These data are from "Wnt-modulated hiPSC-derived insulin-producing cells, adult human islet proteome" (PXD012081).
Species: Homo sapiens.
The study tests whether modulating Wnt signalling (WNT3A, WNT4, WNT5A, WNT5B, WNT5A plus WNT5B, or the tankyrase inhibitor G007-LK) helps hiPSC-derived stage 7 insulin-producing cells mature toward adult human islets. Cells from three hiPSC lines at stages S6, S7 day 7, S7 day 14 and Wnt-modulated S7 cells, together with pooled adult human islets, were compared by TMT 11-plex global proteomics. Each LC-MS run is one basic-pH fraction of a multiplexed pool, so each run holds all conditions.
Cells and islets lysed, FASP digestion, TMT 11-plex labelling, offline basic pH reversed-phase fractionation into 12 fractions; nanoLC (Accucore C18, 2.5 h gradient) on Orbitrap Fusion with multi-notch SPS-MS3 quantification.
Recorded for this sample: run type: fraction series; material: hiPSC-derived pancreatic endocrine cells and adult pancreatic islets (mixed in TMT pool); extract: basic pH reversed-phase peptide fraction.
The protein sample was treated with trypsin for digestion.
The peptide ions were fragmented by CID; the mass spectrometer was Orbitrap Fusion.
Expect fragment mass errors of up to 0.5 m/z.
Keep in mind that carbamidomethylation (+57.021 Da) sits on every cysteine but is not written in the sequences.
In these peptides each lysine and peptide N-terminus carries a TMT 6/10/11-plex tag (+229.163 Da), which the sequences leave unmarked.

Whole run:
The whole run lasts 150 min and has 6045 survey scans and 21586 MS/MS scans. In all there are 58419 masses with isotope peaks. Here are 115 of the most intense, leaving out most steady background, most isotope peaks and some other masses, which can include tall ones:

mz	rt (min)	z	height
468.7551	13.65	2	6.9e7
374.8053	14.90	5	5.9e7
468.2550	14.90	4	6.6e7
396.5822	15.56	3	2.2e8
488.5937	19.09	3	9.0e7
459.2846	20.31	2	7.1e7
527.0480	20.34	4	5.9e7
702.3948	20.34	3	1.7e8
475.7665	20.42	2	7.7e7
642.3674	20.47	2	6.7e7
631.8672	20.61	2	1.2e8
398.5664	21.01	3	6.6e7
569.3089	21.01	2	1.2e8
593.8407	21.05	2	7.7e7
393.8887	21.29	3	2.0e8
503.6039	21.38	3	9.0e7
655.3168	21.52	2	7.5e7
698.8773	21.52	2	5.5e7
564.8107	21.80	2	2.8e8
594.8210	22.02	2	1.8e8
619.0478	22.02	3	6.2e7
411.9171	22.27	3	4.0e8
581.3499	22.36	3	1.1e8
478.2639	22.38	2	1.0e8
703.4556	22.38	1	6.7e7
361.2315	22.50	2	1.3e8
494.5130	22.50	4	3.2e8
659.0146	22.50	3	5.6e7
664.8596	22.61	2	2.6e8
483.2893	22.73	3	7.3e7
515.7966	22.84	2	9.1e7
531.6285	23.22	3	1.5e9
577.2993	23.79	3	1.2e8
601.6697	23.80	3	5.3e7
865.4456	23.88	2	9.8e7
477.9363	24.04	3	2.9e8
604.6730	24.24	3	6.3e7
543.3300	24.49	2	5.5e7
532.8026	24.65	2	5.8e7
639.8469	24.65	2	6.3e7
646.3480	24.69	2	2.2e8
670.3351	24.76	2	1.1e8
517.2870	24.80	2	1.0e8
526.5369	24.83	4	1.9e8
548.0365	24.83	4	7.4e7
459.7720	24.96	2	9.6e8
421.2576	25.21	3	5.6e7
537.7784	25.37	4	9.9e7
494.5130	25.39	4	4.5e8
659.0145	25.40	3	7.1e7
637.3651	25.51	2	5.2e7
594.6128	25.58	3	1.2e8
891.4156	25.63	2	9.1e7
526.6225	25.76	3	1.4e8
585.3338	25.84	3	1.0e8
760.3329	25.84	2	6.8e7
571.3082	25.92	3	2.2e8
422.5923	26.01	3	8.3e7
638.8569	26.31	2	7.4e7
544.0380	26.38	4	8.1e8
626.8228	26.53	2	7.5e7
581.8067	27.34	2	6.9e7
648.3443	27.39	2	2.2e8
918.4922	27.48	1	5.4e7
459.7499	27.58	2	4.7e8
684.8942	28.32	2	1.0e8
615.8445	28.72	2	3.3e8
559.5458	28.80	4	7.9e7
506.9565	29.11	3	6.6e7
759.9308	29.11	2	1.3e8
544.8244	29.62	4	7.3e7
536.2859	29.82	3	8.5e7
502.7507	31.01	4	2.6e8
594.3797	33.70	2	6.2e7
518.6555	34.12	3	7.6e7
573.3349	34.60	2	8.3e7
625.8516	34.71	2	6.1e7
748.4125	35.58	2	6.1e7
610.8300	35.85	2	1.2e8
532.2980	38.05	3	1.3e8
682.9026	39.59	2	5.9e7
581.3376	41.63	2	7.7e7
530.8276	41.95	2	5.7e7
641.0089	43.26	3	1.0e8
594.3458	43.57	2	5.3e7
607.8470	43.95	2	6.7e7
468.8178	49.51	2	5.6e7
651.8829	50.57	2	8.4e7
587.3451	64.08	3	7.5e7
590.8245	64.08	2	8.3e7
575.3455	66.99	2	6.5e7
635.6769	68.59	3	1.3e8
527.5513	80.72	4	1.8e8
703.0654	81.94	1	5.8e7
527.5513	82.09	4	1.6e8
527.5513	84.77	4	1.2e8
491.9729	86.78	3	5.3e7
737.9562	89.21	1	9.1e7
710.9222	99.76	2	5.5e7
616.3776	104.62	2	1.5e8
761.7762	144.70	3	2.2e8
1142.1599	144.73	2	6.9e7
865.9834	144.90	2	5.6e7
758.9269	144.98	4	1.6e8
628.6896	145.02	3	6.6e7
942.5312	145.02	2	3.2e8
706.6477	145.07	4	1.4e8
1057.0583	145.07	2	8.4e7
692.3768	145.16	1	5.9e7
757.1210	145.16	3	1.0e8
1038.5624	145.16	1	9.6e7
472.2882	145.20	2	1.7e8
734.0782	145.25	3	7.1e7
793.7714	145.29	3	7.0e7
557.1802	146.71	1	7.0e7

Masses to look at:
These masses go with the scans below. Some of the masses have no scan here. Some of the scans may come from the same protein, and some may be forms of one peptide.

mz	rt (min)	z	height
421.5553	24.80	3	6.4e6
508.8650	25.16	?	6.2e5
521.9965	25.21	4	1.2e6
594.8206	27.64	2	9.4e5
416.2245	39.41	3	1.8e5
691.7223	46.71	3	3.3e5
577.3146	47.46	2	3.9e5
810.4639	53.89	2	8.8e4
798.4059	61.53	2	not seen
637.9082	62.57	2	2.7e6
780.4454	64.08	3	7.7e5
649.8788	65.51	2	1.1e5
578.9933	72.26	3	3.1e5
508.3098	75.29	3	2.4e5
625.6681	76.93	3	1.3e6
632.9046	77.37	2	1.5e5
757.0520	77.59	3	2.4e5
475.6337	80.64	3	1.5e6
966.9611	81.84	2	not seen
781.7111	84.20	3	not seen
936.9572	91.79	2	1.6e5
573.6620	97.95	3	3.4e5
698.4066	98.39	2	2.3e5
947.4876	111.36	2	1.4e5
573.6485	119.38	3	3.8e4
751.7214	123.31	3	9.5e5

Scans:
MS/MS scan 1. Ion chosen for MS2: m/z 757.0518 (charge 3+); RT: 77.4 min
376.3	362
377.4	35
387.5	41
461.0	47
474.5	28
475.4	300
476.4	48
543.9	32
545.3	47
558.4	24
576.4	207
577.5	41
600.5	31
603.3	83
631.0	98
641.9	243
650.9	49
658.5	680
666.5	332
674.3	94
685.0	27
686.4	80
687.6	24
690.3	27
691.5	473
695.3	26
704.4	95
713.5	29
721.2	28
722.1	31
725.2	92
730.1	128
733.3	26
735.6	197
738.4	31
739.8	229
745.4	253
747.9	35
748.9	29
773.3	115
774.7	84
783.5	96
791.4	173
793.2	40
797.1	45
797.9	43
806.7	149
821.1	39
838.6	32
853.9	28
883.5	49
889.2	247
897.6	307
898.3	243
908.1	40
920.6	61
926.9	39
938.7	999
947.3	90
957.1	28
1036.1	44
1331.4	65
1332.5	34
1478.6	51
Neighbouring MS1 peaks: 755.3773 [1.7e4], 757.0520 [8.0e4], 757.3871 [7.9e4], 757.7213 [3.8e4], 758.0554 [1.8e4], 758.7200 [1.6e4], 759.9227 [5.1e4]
Suggested sequence: AEDIPQM[+15.9949]DDAFSQTVK, 99%
Matched peaks: 376.3 y1; 377.4 y1 iso1; 475.4 y2; 476.4 y2 iso1; 545.3 b3; 558.4 y3-H2O; 576.4 y3; 577.5 y3 iso1; 631.0 b9++; 658.5 b4; 666.5 b10++; 685.0 y10-H2O++; 686.4 y4-H2O; 704.4 y4; 739.8 b11++; 774.7 b12-H2O++ or y5-NH3; 783.5 b12++; 791.4 y5; 806.7 y12++; 838.6 b13-H2O++; 883.5 b6; 889.2 b14-H2O++; 898.3 b14++; 938.7 y6; 947.3 b15++; 1478.6 b11

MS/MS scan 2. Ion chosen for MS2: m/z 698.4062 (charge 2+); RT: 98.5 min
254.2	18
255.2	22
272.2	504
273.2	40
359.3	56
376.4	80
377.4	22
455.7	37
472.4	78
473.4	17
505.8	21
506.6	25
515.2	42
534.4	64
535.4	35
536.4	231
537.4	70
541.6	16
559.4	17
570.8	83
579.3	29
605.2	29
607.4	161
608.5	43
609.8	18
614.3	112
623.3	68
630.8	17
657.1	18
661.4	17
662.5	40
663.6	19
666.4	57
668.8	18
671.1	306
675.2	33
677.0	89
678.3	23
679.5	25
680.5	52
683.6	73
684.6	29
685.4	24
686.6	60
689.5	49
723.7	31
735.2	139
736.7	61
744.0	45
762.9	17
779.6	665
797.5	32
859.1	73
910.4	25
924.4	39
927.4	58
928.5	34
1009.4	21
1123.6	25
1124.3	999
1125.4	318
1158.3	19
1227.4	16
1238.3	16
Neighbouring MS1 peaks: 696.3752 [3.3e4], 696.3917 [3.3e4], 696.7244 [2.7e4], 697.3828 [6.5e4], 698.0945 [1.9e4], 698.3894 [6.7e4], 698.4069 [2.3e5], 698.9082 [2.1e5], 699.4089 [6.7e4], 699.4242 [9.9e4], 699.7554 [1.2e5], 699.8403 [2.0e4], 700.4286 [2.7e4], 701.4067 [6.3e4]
Suggested sequence: EIPEVLVDPR, 35%
Matched peaks: 255.2 y2-NH3; 272.2 y2; 359.3 b1; 472.4 b2; 473.4 b2 iso1; 689.5 p-H2O++; 779.6 b5-H2O; 797.5 b5

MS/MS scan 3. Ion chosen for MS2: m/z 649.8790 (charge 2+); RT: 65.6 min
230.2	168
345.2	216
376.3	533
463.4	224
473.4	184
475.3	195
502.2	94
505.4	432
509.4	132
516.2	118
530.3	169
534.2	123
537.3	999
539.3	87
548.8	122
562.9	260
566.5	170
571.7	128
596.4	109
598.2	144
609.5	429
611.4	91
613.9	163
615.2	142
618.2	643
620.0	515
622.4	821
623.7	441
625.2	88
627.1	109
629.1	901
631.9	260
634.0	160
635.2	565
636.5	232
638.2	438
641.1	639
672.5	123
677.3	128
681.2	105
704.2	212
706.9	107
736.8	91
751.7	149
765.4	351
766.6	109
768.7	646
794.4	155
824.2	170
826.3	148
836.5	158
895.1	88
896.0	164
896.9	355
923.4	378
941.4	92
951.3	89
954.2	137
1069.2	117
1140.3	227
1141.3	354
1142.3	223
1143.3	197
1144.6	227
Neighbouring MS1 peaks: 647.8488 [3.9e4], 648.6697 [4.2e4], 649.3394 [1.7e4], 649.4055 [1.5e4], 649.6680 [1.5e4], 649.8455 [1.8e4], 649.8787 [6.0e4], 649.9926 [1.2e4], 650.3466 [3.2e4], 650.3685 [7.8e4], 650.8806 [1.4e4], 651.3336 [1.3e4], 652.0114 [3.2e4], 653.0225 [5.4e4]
Suggested sequence: DQGFFVK, 98%
Matched peaks: 345.2 b1; 376.3 y1; 473.4 b2; 475.3 y2; 502.2 a3; 530.3 b3; 622.4 y3; 641.1 p-H2O++; 677.3 b4; 824.2 b5; 923.4 b6

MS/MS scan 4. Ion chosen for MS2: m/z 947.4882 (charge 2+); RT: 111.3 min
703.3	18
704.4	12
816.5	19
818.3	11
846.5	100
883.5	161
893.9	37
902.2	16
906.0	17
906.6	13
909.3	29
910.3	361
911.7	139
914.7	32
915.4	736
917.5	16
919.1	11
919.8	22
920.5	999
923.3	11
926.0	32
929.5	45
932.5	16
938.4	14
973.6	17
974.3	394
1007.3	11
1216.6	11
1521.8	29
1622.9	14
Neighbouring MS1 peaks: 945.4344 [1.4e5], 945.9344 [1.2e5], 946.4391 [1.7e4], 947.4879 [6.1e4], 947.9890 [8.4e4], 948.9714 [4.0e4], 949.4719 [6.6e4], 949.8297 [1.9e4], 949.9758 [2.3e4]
Suggested sequence: M[+15.9949]FTSM[+15.9949]DPPPVELIR, 60%
Matched peaks: 920.5 y8; 974.3 b6

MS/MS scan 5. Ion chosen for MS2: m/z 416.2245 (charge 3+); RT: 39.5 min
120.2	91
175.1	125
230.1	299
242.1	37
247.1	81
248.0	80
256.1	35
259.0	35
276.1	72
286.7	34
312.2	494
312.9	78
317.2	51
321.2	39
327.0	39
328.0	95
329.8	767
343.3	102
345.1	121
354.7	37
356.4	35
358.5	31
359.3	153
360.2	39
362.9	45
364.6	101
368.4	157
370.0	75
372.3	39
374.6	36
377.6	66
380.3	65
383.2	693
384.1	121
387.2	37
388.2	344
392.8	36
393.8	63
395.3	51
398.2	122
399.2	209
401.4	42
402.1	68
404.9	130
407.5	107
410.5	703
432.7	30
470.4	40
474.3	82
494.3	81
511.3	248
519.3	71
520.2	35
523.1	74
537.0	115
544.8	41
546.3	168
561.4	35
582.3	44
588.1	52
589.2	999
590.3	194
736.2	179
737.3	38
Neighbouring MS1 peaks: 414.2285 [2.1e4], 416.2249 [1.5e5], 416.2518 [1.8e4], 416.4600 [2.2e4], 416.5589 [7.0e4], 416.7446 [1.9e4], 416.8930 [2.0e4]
Suggested sequence: LMDFQAHR, 99%
Matched peaks: 120.2 immonium F; 175.1 y1; 256.1 y4++; 312.2 y2; 329.8 y5++; 343.3 b1; 383.2 y3; 384.1 y3 iso1; 387.2 y6++; 410.5 p-H2O+++; 432.7 b5++; 474.3 b2; 494.3 y4-NH3; 511.3 y4; 537.0 b7++; 561.4 a3; 589.2 b3; 590.3 b3 iso1; 736.2 b4; 737.3 b4 iso1

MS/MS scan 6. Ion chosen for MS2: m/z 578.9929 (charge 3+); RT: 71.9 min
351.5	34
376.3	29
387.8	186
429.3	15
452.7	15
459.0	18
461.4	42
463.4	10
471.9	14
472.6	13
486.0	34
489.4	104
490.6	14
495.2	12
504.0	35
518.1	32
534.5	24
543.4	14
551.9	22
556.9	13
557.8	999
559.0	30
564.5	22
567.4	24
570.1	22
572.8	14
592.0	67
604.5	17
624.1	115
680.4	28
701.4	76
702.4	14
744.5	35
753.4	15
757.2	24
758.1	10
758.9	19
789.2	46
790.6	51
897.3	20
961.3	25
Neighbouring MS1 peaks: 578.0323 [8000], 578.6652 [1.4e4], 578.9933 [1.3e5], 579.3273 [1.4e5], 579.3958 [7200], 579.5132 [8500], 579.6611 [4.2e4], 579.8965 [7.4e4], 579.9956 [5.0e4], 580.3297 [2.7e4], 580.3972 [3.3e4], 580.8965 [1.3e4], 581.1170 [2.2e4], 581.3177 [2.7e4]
Suggested sequence: CRLDM[+15.9949]IPDLK, 99%
Matched peaks: 376.3 y1; 387.8 b4++; 461.4 b5++; 489.4 y2; 557.8 b7-H2O++ or b7-NH3++; 624.1 b8++; 680.4 b9++; 701.4 y4; 702.4 y4 iso1

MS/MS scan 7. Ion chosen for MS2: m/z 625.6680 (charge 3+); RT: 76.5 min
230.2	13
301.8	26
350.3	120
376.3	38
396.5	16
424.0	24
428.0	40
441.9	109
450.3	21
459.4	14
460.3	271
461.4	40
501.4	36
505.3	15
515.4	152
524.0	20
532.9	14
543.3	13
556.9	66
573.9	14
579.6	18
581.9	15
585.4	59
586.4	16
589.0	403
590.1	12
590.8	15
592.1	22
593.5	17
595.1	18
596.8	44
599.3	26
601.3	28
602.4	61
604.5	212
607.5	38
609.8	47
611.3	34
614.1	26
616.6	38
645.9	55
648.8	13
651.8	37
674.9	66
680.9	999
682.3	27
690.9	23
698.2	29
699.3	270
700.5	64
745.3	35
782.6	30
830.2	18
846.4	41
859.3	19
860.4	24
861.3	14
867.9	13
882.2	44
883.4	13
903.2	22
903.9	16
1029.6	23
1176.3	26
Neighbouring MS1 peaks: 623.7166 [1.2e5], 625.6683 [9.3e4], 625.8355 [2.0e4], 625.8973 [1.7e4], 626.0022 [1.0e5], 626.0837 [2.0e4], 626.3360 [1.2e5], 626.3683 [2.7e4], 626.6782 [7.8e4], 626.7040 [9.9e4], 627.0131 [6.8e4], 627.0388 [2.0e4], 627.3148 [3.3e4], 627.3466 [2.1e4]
Suggested sequence: LLECHFM[+15.9949]PPEK, 99%
Matched peaks: 301.8 y3++; 350.3 y4++; 376.3 y1; 441.9 b5++; 515.4 b6++; 585.4 b3; 586.4 b3 iso1; 589.0 b7++; 602.4 y3; 645.9 y8++; 699.3 y4; 700.5 y4 iso1; 745.3 b4; 846.4 y5; 882.2 b5; 883.4 b5 iso1; 1029.6 b6

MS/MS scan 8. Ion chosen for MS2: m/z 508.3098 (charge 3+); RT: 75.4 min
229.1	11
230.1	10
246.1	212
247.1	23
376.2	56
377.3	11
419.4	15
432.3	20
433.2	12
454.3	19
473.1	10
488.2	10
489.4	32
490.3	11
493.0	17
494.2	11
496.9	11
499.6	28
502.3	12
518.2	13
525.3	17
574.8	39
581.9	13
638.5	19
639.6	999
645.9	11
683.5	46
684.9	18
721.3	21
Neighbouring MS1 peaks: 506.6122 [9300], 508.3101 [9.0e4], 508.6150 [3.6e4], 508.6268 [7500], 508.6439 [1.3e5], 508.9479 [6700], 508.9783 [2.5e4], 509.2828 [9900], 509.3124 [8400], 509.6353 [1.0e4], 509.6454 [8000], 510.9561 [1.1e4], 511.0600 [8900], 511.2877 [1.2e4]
Suggested sequence: KLYWLDAR, 95%
Matched peaks: 246.1 y2; 639.6 b6++; 683.5 b2-NH3

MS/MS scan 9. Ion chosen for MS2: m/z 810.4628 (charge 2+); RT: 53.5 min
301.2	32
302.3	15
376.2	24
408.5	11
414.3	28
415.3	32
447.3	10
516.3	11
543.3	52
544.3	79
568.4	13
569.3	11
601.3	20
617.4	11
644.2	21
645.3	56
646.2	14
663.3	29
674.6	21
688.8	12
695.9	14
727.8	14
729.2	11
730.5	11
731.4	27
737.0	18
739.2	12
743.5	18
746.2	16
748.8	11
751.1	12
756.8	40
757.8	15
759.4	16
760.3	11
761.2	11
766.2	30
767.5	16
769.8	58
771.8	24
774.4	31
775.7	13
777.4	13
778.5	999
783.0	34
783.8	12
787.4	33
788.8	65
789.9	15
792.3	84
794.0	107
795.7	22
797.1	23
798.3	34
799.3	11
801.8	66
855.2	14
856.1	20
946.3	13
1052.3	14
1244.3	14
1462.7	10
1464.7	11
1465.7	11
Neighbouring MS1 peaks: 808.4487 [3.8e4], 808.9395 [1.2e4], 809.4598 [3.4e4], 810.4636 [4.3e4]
Suggested sequence: GALM[+15.9949]NEIQAAK, 60%
Matched peaks: 376.2 y1; 601.3 b4-NH3

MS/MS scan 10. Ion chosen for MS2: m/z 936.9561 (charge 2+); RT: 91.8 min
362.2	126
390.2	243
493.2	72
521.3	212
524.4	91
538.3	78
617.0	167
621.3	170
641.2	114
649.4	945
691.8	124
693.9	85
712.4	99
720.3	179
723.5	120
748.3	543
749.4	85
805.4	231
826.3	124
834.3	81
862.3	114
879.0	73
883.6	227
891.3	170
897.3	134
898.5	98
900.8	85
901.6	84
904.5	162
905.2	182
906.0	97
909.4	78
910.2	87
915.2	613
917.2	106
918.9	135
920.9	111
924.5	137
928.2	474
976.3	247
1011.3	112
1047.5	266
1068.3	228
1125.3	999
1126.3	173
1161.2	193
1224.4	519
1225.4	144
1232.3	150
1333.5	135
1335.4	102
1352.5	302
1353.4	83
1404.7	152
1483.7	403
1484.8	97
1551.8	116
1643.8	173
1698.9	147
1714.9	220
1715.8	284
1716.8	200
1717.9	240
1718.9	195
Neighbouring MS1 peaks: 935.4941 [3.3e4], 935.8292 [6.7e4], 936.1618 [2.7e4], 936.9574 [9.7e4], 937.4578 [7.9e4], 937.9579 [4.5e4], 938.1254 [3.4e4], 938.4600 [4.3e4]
Suggested sequence: CMQVGGNANATAFFR, 99%
Matched peaks: 362.2 a1; 390.2 b1; 493.2 a2; 521.3 b2; 621.3 a3; 641.2 y5; 649.4 b3; 712.4 y6; 720.3 a4; 748.3 b4; 749.4 b4 iso1; 805.4 b5; 826.3 y7; 834.3 a6; 862.3 b6; 897.3 y8; 928.2 p-H2O++; 976.3 b7; 1011.3 y9; 1047.5 b8; 1068.3 y10; 1125.3 y11; 1126.3 y11 iso1; 1224.4 y12; 1225.4 y12 iso1; 1232.3 b10; 1333.5 b11; 1352.5 y13; 1353.4 y13 iso1; 1404.7 b12; 1483.7 y14; 1484.8 y14 iso1; 1551.8 b13; 1698.9 b14

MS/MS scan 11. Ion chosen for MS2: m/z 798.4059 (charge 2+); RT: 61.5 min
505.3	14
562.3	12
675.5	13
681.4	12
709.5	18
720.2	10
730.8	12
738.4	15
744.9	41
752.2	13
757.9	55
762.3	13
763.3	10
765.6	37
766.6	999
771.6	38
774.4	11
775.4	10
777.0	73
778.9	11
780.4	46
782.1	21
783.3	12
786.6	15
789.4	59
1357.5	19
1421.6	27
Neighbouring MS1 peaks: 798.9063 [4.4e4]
Suggested sequence: ANFLQNM[+15.9949]IEDR, 90%
Matched peaks: 789.4 p-H2O++; 1421.6 b10

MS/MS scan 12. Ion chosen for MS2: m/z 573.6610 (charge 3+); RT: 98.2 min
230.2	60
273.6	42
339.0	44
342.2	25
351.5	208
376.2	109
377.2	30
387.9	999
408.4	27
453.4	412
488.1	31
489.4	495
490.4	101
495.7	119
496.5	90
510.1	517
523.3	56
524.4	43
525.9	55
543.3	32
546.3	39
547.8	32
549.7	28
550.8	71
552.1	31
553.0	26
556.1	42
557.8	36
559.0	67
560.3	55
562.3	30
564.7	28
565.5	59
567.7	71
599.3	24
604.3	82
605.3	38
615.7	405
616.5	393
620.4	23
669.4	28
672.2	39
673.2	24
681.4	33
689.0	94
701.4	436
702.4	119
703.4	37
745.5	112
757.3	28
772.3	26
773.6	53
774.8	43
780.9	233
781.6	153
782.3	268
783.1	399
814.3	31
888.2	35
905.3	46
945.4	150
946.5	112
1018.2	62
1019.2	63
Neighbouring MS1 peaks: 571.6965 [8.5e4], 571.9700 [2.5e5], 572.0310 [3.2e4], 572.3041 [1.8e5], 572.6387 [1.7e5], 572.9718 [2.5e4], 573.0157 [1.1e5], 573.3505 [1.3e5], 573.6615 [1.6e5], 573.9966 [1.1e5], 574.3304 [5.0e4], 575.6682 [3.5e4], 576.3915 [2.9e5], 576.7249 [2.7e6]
Relative to scan 6, this peptide measures about 16.00 Da lighter. Recurring here: scan 6's b4++, y1, y2 and y4. Moved by the same mass, divided by the ion's charge: scan 6's b5++ to 453.4, b8++ to 615.7.
Suggested sequence: CRLDMIPDLK, 99%
Matched peaks: 351.5 y4++; 376.2 y1; 377.2 y1 iso1; 387.9 b4++; 453.4 b5++; 489.4 y2; 490.4 y2 iso1; 510.1 b6++; 546.3 b2; 604.3 y3; 605.3 y3 iso1; 615.7 b8++; 701.4 y4; 702.4 y4 iso1

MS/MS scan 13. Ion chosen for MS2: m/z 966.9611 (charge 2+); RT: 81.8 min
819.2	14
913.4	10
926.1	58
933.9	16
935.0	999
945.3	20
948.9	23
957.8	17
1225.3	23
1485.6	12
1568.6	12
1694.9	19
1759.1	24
Suggested sequence: AM[+15.9949]FINYEQVNMGDR, 90%
Matched peaks: 1568.6 b11-H2O

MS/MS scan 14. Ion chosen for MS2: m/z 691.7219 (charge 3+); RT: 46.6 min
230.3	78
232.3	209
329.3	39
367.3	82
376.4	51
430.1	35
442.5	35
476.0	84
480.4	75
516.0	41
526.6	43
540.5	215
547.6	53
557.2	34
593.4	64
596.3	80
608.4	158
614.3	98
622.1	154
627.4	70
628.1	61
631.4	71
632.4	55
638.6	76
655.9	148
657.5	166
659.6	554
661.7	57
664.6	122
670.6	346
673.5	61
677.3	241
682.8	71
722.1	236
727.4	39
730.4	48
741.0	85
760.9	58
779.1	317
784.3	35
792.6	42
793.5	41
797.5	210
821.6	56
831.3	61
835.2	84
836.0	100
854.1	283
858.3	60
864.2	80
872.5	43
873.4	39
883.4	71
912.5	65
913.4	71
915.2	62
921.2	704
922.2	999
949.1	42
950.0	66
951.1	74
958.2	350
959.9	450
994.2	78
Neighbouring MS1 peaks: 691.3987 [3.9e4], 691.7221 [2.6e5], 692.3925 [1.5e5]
Suggested sequence: HIIKEYAENIGDGR, 99%
Matched peaks: 232.3 y2; 367.3 b1; 476.0 b4++; 480.4 b2; 540.5 b5++; 593.4 b3; 614.3 y6-NH3; 622.1 b6++; 631.4 y6; 657.5 b7++; 722.1 b8++; 741.0 y11++; 779.1 b9++; 797.5 y12++; 831.3 y8; 854.1 y13++; 864.2 b11++; 921.2 b12++; 950.0 b13++

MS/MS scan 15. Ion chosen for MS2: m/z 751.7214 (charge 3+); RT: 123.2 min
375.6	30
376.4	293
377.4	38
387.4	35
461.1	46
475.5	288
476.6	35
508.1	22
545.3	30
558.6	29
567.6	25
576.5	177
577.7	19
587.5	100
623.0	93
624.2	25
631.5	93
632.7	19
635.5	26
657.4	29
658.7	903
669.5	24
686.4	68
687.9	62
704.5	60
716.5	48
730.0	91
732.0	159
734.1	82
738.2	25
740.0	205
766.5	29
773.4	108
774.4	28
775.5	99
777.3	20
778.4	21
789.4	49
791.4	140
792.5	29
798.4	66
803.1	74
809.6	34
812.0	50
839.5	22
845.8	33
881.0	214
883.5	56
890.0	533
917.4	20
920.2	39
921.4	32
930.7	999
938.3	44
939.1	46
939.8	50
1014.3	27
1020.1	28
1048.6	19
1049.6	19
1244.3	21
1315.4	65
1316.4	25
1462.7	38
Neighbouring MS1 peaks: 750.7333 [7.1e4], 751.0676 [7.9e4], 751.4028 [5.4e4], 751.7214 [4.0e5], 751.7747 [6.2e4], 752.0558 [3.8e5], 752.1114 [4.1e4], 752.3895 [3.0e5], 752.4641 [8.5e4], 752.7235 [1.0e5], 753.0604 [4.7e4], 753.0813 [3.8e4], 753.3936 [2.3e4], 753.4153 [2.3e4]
Against scan 1, this peptide measures about 15.99 Da lighter. Recurring here: scan 1's b3, b6, y1, y2, y3, y4 and y5. Shifted by that mass, divided by the ion's charge: scan 1's b9++ to 623.0, b10++ to 658.7, b11 to 1462.7, b11++ to 732.0, b12++ to 775.5.
Suggested sequence: AEDIPQMDDAFSQTVK, 99%
Matched peaks: 376.4 y1; 377.4 y1 iso1; 475.5 y2; 476.6 y2 iso1; 545.3 b3; 576.5 y3; 577.7 y3 iso1; 623.0 b9++; 658.7 b10++; 704.5 y4; 732.0 b11++; 773.4 y5-H2O; 774.4 y5-H2O iso1; 775.5 b12++; 791.4 y5; 792.5 y5 iso1; 798.4 y12++; 839.5 b13++; 881.0 b14-H2O++; 883.5 b6; 890.0 b14++; 930.7 b15-H2O++; 1462.7 b11

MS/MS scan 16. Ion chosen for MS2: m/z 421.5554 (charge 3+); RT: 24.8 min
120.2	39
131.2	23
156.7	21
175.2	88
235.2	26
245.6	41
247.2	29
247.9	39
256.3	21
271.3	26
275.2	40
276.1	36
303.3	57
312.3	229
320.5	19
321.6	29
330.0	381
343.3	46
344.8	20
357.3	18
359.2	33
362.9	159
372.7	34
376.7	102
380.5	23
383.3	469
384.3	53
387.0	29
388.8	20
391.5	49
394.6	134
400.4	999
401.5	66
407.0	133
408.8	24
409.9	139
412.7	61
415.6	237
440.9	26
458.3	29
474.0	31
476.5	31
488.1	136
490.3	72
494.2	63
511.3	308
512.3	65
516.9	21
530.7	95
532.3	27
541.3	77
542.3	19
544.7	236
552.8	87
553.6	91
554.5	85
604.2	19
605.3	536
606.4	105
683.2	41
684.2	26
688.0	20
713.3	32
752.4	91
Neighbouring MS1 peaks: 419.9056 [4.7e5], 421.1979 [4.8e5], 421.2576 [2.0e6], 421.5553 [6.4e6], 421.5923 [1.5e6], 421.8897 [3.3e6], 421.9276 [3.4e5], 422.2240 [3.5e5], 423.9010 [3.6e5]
Against scan 5, this peptide measures about 15.99 Da heavier. Recurring here: scan 5's b1, y1, y2, y3, y4, y4++ and y5++. Shifted by that mass, divided by the ion's charge: that scan's b2 to 490.3, b3 to 605.3, b4 to 752.4, b5++ to 440.9, b7++ to 544.7.
Suggested sequence: LM[+15.9949]DFQAHR, 99%
Matched peaks: 120.2 immonium F; 175.2 y1; 256.3 y4++; 312.3 y2; 330.0 y5++; 343.3 b1; 376.7 b4++; 383.3 y3; 384.3 y3 iso1; 415.6 p-H2O+++; 440.9 b5++; 490.3 b2; 511.3 y4; 512.3 y4 iso1; 544.7 b7++; 605.3 b3; 606.4 b3 iso1; 752.4 b4

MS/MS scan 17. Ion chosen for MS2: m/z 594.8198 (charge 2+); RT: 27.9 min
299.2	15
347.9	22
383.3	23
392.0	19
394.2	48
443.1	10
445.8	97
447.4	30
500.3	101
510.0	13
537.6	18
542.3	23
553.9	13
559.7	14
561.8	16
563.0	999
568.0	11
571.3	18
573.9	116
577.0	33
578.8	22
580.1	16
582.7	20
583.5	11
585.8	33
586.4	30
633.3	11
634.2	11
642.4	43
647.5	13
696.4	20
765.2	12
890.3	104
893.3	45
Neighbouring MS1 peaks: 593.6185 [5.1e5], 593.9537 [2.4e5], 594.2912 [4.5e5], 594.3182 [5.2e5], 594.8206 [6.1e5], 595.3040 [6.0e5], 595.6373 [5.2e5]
Suggested sequence: no peptide assigned

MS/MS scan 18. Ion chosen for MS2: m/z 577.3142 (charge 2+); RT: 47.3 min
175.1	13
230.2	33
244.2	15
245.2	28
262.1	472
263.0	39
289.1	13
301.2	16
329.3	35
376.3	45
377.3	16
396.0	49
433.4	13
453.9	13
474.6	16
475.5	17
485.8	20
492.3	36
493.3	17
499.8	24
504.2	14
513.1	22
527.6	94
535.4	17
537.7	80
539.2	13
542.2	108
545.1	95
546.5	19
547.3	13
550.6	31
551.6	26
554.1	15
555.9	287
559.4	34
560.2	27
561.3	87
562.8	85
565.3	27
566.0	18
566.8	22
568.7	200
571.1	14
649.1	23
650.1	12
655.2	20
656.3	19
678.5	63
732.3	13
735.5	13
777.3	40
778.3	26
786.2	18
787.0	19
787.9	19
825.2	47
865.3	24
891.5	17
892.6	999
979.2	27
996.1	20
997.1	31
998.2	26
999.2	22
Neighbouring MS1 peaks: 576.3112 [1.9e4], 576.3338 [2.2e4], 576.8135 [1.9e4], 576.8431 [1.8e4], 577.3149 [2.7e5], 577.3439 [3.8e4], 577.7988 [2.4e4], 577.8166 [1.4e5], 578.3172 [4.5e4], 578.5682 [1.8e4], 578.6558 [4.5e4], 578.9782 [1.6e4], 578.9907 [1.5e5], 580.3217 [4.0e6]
Suggested sequence: VYWVDSR, 99%
Matched peaks: 245.2 y2-NH3; 262.1 y2; 329.3 b1; 492.3 b2; 678.5 b3; 777.3 b4; 778.3 b4 iso1; 825.2 y6; 892.6 b5

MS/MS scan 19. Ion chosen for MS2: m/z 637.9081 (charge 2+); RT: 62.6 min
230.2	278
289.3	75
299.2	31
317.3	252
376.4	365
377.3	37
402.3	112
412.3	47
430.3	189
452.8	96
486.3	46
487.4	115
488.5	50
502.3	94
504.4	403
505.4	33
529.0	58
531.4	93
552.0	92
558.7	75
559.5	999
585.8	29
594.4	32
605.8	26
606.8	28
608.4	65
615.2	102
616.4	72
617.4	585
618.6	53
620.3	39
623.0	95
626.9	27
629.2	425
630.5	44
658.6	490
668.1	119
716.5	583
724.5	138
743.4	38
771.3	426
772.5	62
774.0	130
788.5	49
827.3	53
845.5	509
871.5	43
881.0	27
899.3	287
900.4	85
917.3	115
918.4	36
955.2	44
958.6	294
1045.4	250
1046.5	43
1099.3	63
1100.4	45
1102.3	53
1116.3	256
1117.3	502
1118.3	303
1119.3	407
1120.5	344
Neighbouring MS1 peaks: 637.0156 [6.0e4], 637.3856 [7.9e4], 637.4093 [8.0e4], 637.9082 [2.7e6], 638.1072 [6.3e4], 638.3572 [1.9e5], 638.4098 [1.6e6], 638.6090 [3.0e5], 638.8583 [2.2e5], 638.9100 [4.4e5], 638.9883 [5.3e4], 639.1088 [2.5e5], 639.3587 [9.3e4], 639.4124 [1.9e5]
Suggested sequence: SIEVLQK, 99%
Matched peaks: 289.3 a1; 317.3 b1; 376.4 y1; 377.3 y1 iso1; 402.3 a2; 412.3 b2-H2O; 430.3 b2; 486.3 y2-H2O; 487.4 y2-NH3; 488.5 y2-NH3 iso1; 504.4 y2; 505.4 y2 iso1; 531.4 a3; 559.5 b3; 617.4 y3; 618.6 y3 iso1; 629.2 p-H2O++; 630.5 a4; 658.6 b4; 716.5 y4; 771.3 b5; 772.5 b5 iso1; 845.5 y5; 958.6 y6

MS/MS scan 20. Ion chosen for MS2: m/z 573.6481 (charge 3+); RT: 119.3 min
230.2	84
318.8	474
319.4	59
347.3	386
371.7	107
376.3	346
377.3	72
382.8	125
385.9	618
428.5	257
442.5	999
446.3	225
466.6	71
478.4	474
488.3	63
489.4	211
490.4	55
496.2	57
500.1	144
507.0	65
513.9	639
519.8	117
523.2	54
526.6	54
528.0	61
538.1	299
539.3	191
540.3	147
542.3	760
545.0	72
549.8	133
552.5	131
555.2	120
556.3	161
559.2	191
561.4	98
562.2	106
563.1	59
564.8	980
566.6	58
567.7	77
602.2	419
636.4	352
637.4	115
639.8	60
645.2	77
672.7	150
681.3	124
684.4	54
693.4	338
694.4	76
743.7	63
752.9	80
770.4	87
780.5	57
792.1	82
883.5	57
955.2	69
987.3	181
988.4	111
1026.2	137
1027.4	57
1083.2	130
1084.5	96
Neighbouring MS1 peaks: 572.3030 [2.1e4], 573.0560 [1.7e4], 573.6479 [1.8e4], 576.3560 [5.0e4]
Suggested sequence: NPFFGYAGPYK, 99%
Matched peaks: 318.8 y3++; 347.3 y4++; 376.3 y1; 377.3 y1 iso1; 382.8 y5++; 478.4 b6++; 513.9 b7++; 539.3 y2; 542.3 b8++; 567.7 p-H2O+++; 636.4 y3; 637.4 y3 iso1; 639.8 y9++; 672.7 b10++; 693.4 y4; 694.4 y4 iso1

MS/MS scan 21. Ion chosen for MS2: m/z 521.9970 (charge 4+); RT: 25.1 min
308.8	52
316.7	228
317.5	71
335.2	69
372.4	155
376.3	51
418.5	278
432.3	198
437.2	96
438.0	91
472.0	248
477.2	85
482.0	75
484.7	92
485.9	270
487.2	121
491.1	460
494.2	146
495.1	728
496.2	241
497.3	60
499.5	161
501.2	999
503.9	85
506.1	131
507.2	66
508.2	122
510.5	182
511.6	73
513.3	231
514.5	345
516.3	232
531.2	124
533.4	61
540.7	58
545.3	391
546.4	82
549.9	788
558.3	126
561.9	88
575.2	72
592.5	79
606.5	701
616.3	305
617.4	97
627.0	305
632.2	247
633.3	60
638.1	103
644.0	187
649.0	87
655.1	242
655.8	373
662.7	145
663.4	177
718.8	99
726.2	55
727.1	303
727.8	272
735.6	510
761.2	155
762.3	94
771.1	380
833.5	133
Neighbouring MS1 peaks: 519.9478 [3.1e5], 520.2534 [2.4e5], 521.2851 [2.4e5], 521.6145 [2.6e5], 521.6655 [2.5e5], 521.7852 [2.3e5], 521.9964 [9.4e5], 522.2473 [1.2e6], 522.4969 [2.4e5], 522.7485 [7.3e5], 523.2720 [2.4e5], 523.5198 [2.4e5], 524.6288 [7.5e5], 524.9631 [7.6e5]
Suggested sequence: DSIACGHQLIEHCCR, 99%
Matched peaks: 335.2 y2; 432.3 b2; 485.9 b7++; 494.2 y7++; 495.1 y3; 496.2 y3 iso1; 514.5 y12+++; 545.3 b3; 546.4 b3 iso1; 549.9 b8++; 558.3 y8++; 606.5 b9++; 616.3 b4; 617.4 b4 iso1; 627.0 y9++; 632.2 y4; 633.3 y4 iso1; 727.8 b11++; 735.6 y11++; 761.2 y5; 762.3 y5 iso1; 771.1 y12++

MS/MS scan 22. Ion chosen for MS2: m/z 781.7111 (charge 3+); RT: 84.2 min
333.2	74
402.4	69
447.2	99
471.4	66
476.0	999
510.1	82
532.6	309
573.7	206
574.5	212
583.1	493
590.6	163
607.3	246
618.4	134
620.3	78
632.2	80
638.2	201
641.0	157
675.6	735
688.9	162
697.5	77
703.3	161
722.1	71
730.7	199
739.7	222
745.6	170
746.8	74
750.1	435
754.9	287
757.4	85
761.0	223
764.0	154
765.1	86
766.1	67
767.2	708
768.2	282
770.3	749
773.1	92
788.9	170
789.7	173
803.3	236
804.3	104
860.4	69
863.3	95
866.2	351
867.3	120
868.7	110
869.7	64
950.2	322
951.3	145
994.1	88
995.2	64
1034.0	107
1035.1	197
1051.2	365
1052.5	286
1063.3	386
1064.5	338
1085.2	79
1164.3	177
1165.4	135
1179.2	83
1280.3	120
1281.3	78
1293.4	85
Suggested sequence: GALM[+15.9949]ANFLTQGQVCCNGTR, 99%
Matched peaks: 333.2 y3; 447.2 y4; 471.4 b3; 573.7 b9-H2O++; 583.1 b9++; 590.6 y10++; 607.3 y5; 618.4 b4; 641.0 y11++; 675.6 b11++; 697.5 y12++; 739.7 b12++; 750.1 y6-NH3; 767.2 y6; 768.2 y6 iso1; 788.9 b13++; 803.3 b6; 804.3 b6 iso1; 863.3 y15++; 866.2 y7; 867.3 y7 iso1; 868.7 b14++; 950.2 b7; 951.3 b7 iso1; 994.1 y8; 995.2 y8 iso1; 1051.2 y9; 1063.3 b8; 1085.2 b18++; 1164.3 b9; 1165.4 b9 iso1; 1179.2 y10; 1280.3 y11; 1281.3 y11 iso1

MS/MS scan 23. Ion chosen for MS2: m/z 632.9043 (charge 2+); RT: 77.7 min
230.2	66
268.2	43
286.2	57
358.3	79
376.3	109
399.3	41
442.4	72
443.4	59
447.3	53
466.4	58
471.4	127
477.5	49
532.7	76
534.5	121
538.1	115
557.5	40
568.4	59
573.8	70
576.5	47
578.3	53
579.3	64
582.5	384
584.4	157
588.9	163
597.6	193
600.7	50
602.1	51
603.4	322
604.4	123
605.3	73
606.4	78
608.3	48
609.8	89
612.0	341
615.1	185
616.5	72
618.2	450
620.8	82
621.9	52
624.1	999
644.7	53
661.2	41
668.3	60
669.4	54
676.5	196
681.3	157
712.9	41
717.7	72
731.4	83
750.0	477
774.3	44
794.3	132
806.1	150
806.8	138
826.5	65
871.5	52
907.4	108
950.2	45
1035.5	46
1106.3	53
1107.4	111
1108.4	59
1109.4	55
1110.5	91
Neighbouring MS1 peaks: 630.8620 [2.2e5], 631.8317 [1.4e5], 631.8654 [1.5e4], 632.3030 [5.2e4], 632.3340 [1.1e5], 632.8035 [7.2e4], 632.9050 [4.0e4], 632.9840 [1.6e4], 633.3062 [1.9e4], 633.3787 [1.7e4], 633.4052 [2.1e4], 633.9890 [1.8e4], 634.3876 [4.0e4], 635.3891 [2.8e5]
Suggested sequence: QLLFSAK, 99%
Matched peaks: 376.3 y1; 447.3 y2; 471.4 b2; 534.5 y3; 584.4 b3; 624.1 p-H2O++; 681.3 y4; 731.4 b4; 794.3 y5; 871.5 b6-H2O; 907.4 y6

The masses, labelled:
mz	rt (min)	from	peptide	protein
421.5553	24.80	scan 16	LM[+15.9949]DFQAHR	ARHGAP17
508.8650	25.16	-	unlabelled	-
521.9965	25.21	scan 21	DSIACGHQLIEHCCR	ZFYVE26
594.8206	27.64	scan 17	unlabelled	-
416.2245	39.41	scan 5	LMDFQAHR	ARHGAP17
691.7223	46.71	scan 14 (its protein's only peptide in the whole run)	HIIKEYAENIGDGR	CTNNBL1 (rests on one peptide)
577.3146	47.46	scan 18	VYWVDSR	LRP2
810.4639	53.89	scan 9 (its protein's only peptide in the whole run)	GALM[+15.9949]NEIQAAK (uncertain)	RABGAP1L, if the peptide is right (rests on one peptide)
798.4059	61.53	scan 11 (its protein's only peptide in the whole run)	ANFLQNM[+15.9949]IEDR	SEC24A (rests on one peptide)
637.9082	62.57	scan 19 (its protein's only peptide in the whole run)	SIEVLQK	RHPN2P1 (or a close relative) (rests on one peptide)
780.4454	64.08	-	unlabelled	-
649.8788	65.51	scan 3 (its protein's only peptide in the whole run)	DQGFFVK	GANC (rests on one peptide)
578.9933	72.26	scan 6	CRLDM[+15.9949]IPDLK	MYOF
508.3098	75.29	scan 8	KLYWLDAR	LRP2
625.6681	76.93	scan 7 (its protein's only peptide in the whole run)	LLECHFM[+15.9949]PPEK	NIFK (rests on one peptide)
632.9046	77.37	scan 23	QLLFSAK	ZFYVE26
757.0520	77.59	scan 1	AEDIPQM[+15.9949]DDAFSQTVK	MYOF
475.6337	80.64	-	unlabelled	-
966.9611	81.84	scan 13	AM[+15.9949]FINYEQVNMGDR	LCMT1
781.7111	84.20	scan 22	GALM[+15.9949]ANFLTQGQVCCNGTR	ALDH9A1
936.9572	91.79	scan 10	CMQVGGNANATAFFR	ARFGAP2
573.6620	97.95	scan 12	CRLDMIPDLK	MYOF
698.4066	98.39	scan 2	EIPEVLVDPR (only a guess)	PLK1, if the peptide is right
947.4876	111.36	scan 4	M[+15.9949]FTSM[+15.9949]DPPPVELIR (uncertain)	NELFCD, if the peptide is right
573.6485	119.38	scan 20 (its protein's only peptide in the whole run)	NPFFGYAGPYK	SLC27A6 (rests on one peptide)
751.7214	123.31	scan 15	AEDIPQMDDAFSQTVK	MYOF

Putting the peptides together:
- Scans 1, 6, 12 and 15: 2 peptides of Myoferlin (MYOF, Q9NZM1). These scans cover residues 367-382 and 1919-1928 of its 2061 residues.
- Scans 8 and 18: 2 peptides of Low-density lipoprotein receptor-related protein 2 (LRP2, P98164). These scans cover residues 571-577 and 3283-3290 of its 4655 residues.
- Scans 21 and 23: 2 peptides of Zinc finger FYVE domain-containing protein 26 (ZFYVE26, Q68DK2). These scans cover residues 1946-1960 and 1981-1987 of its 2539 residues.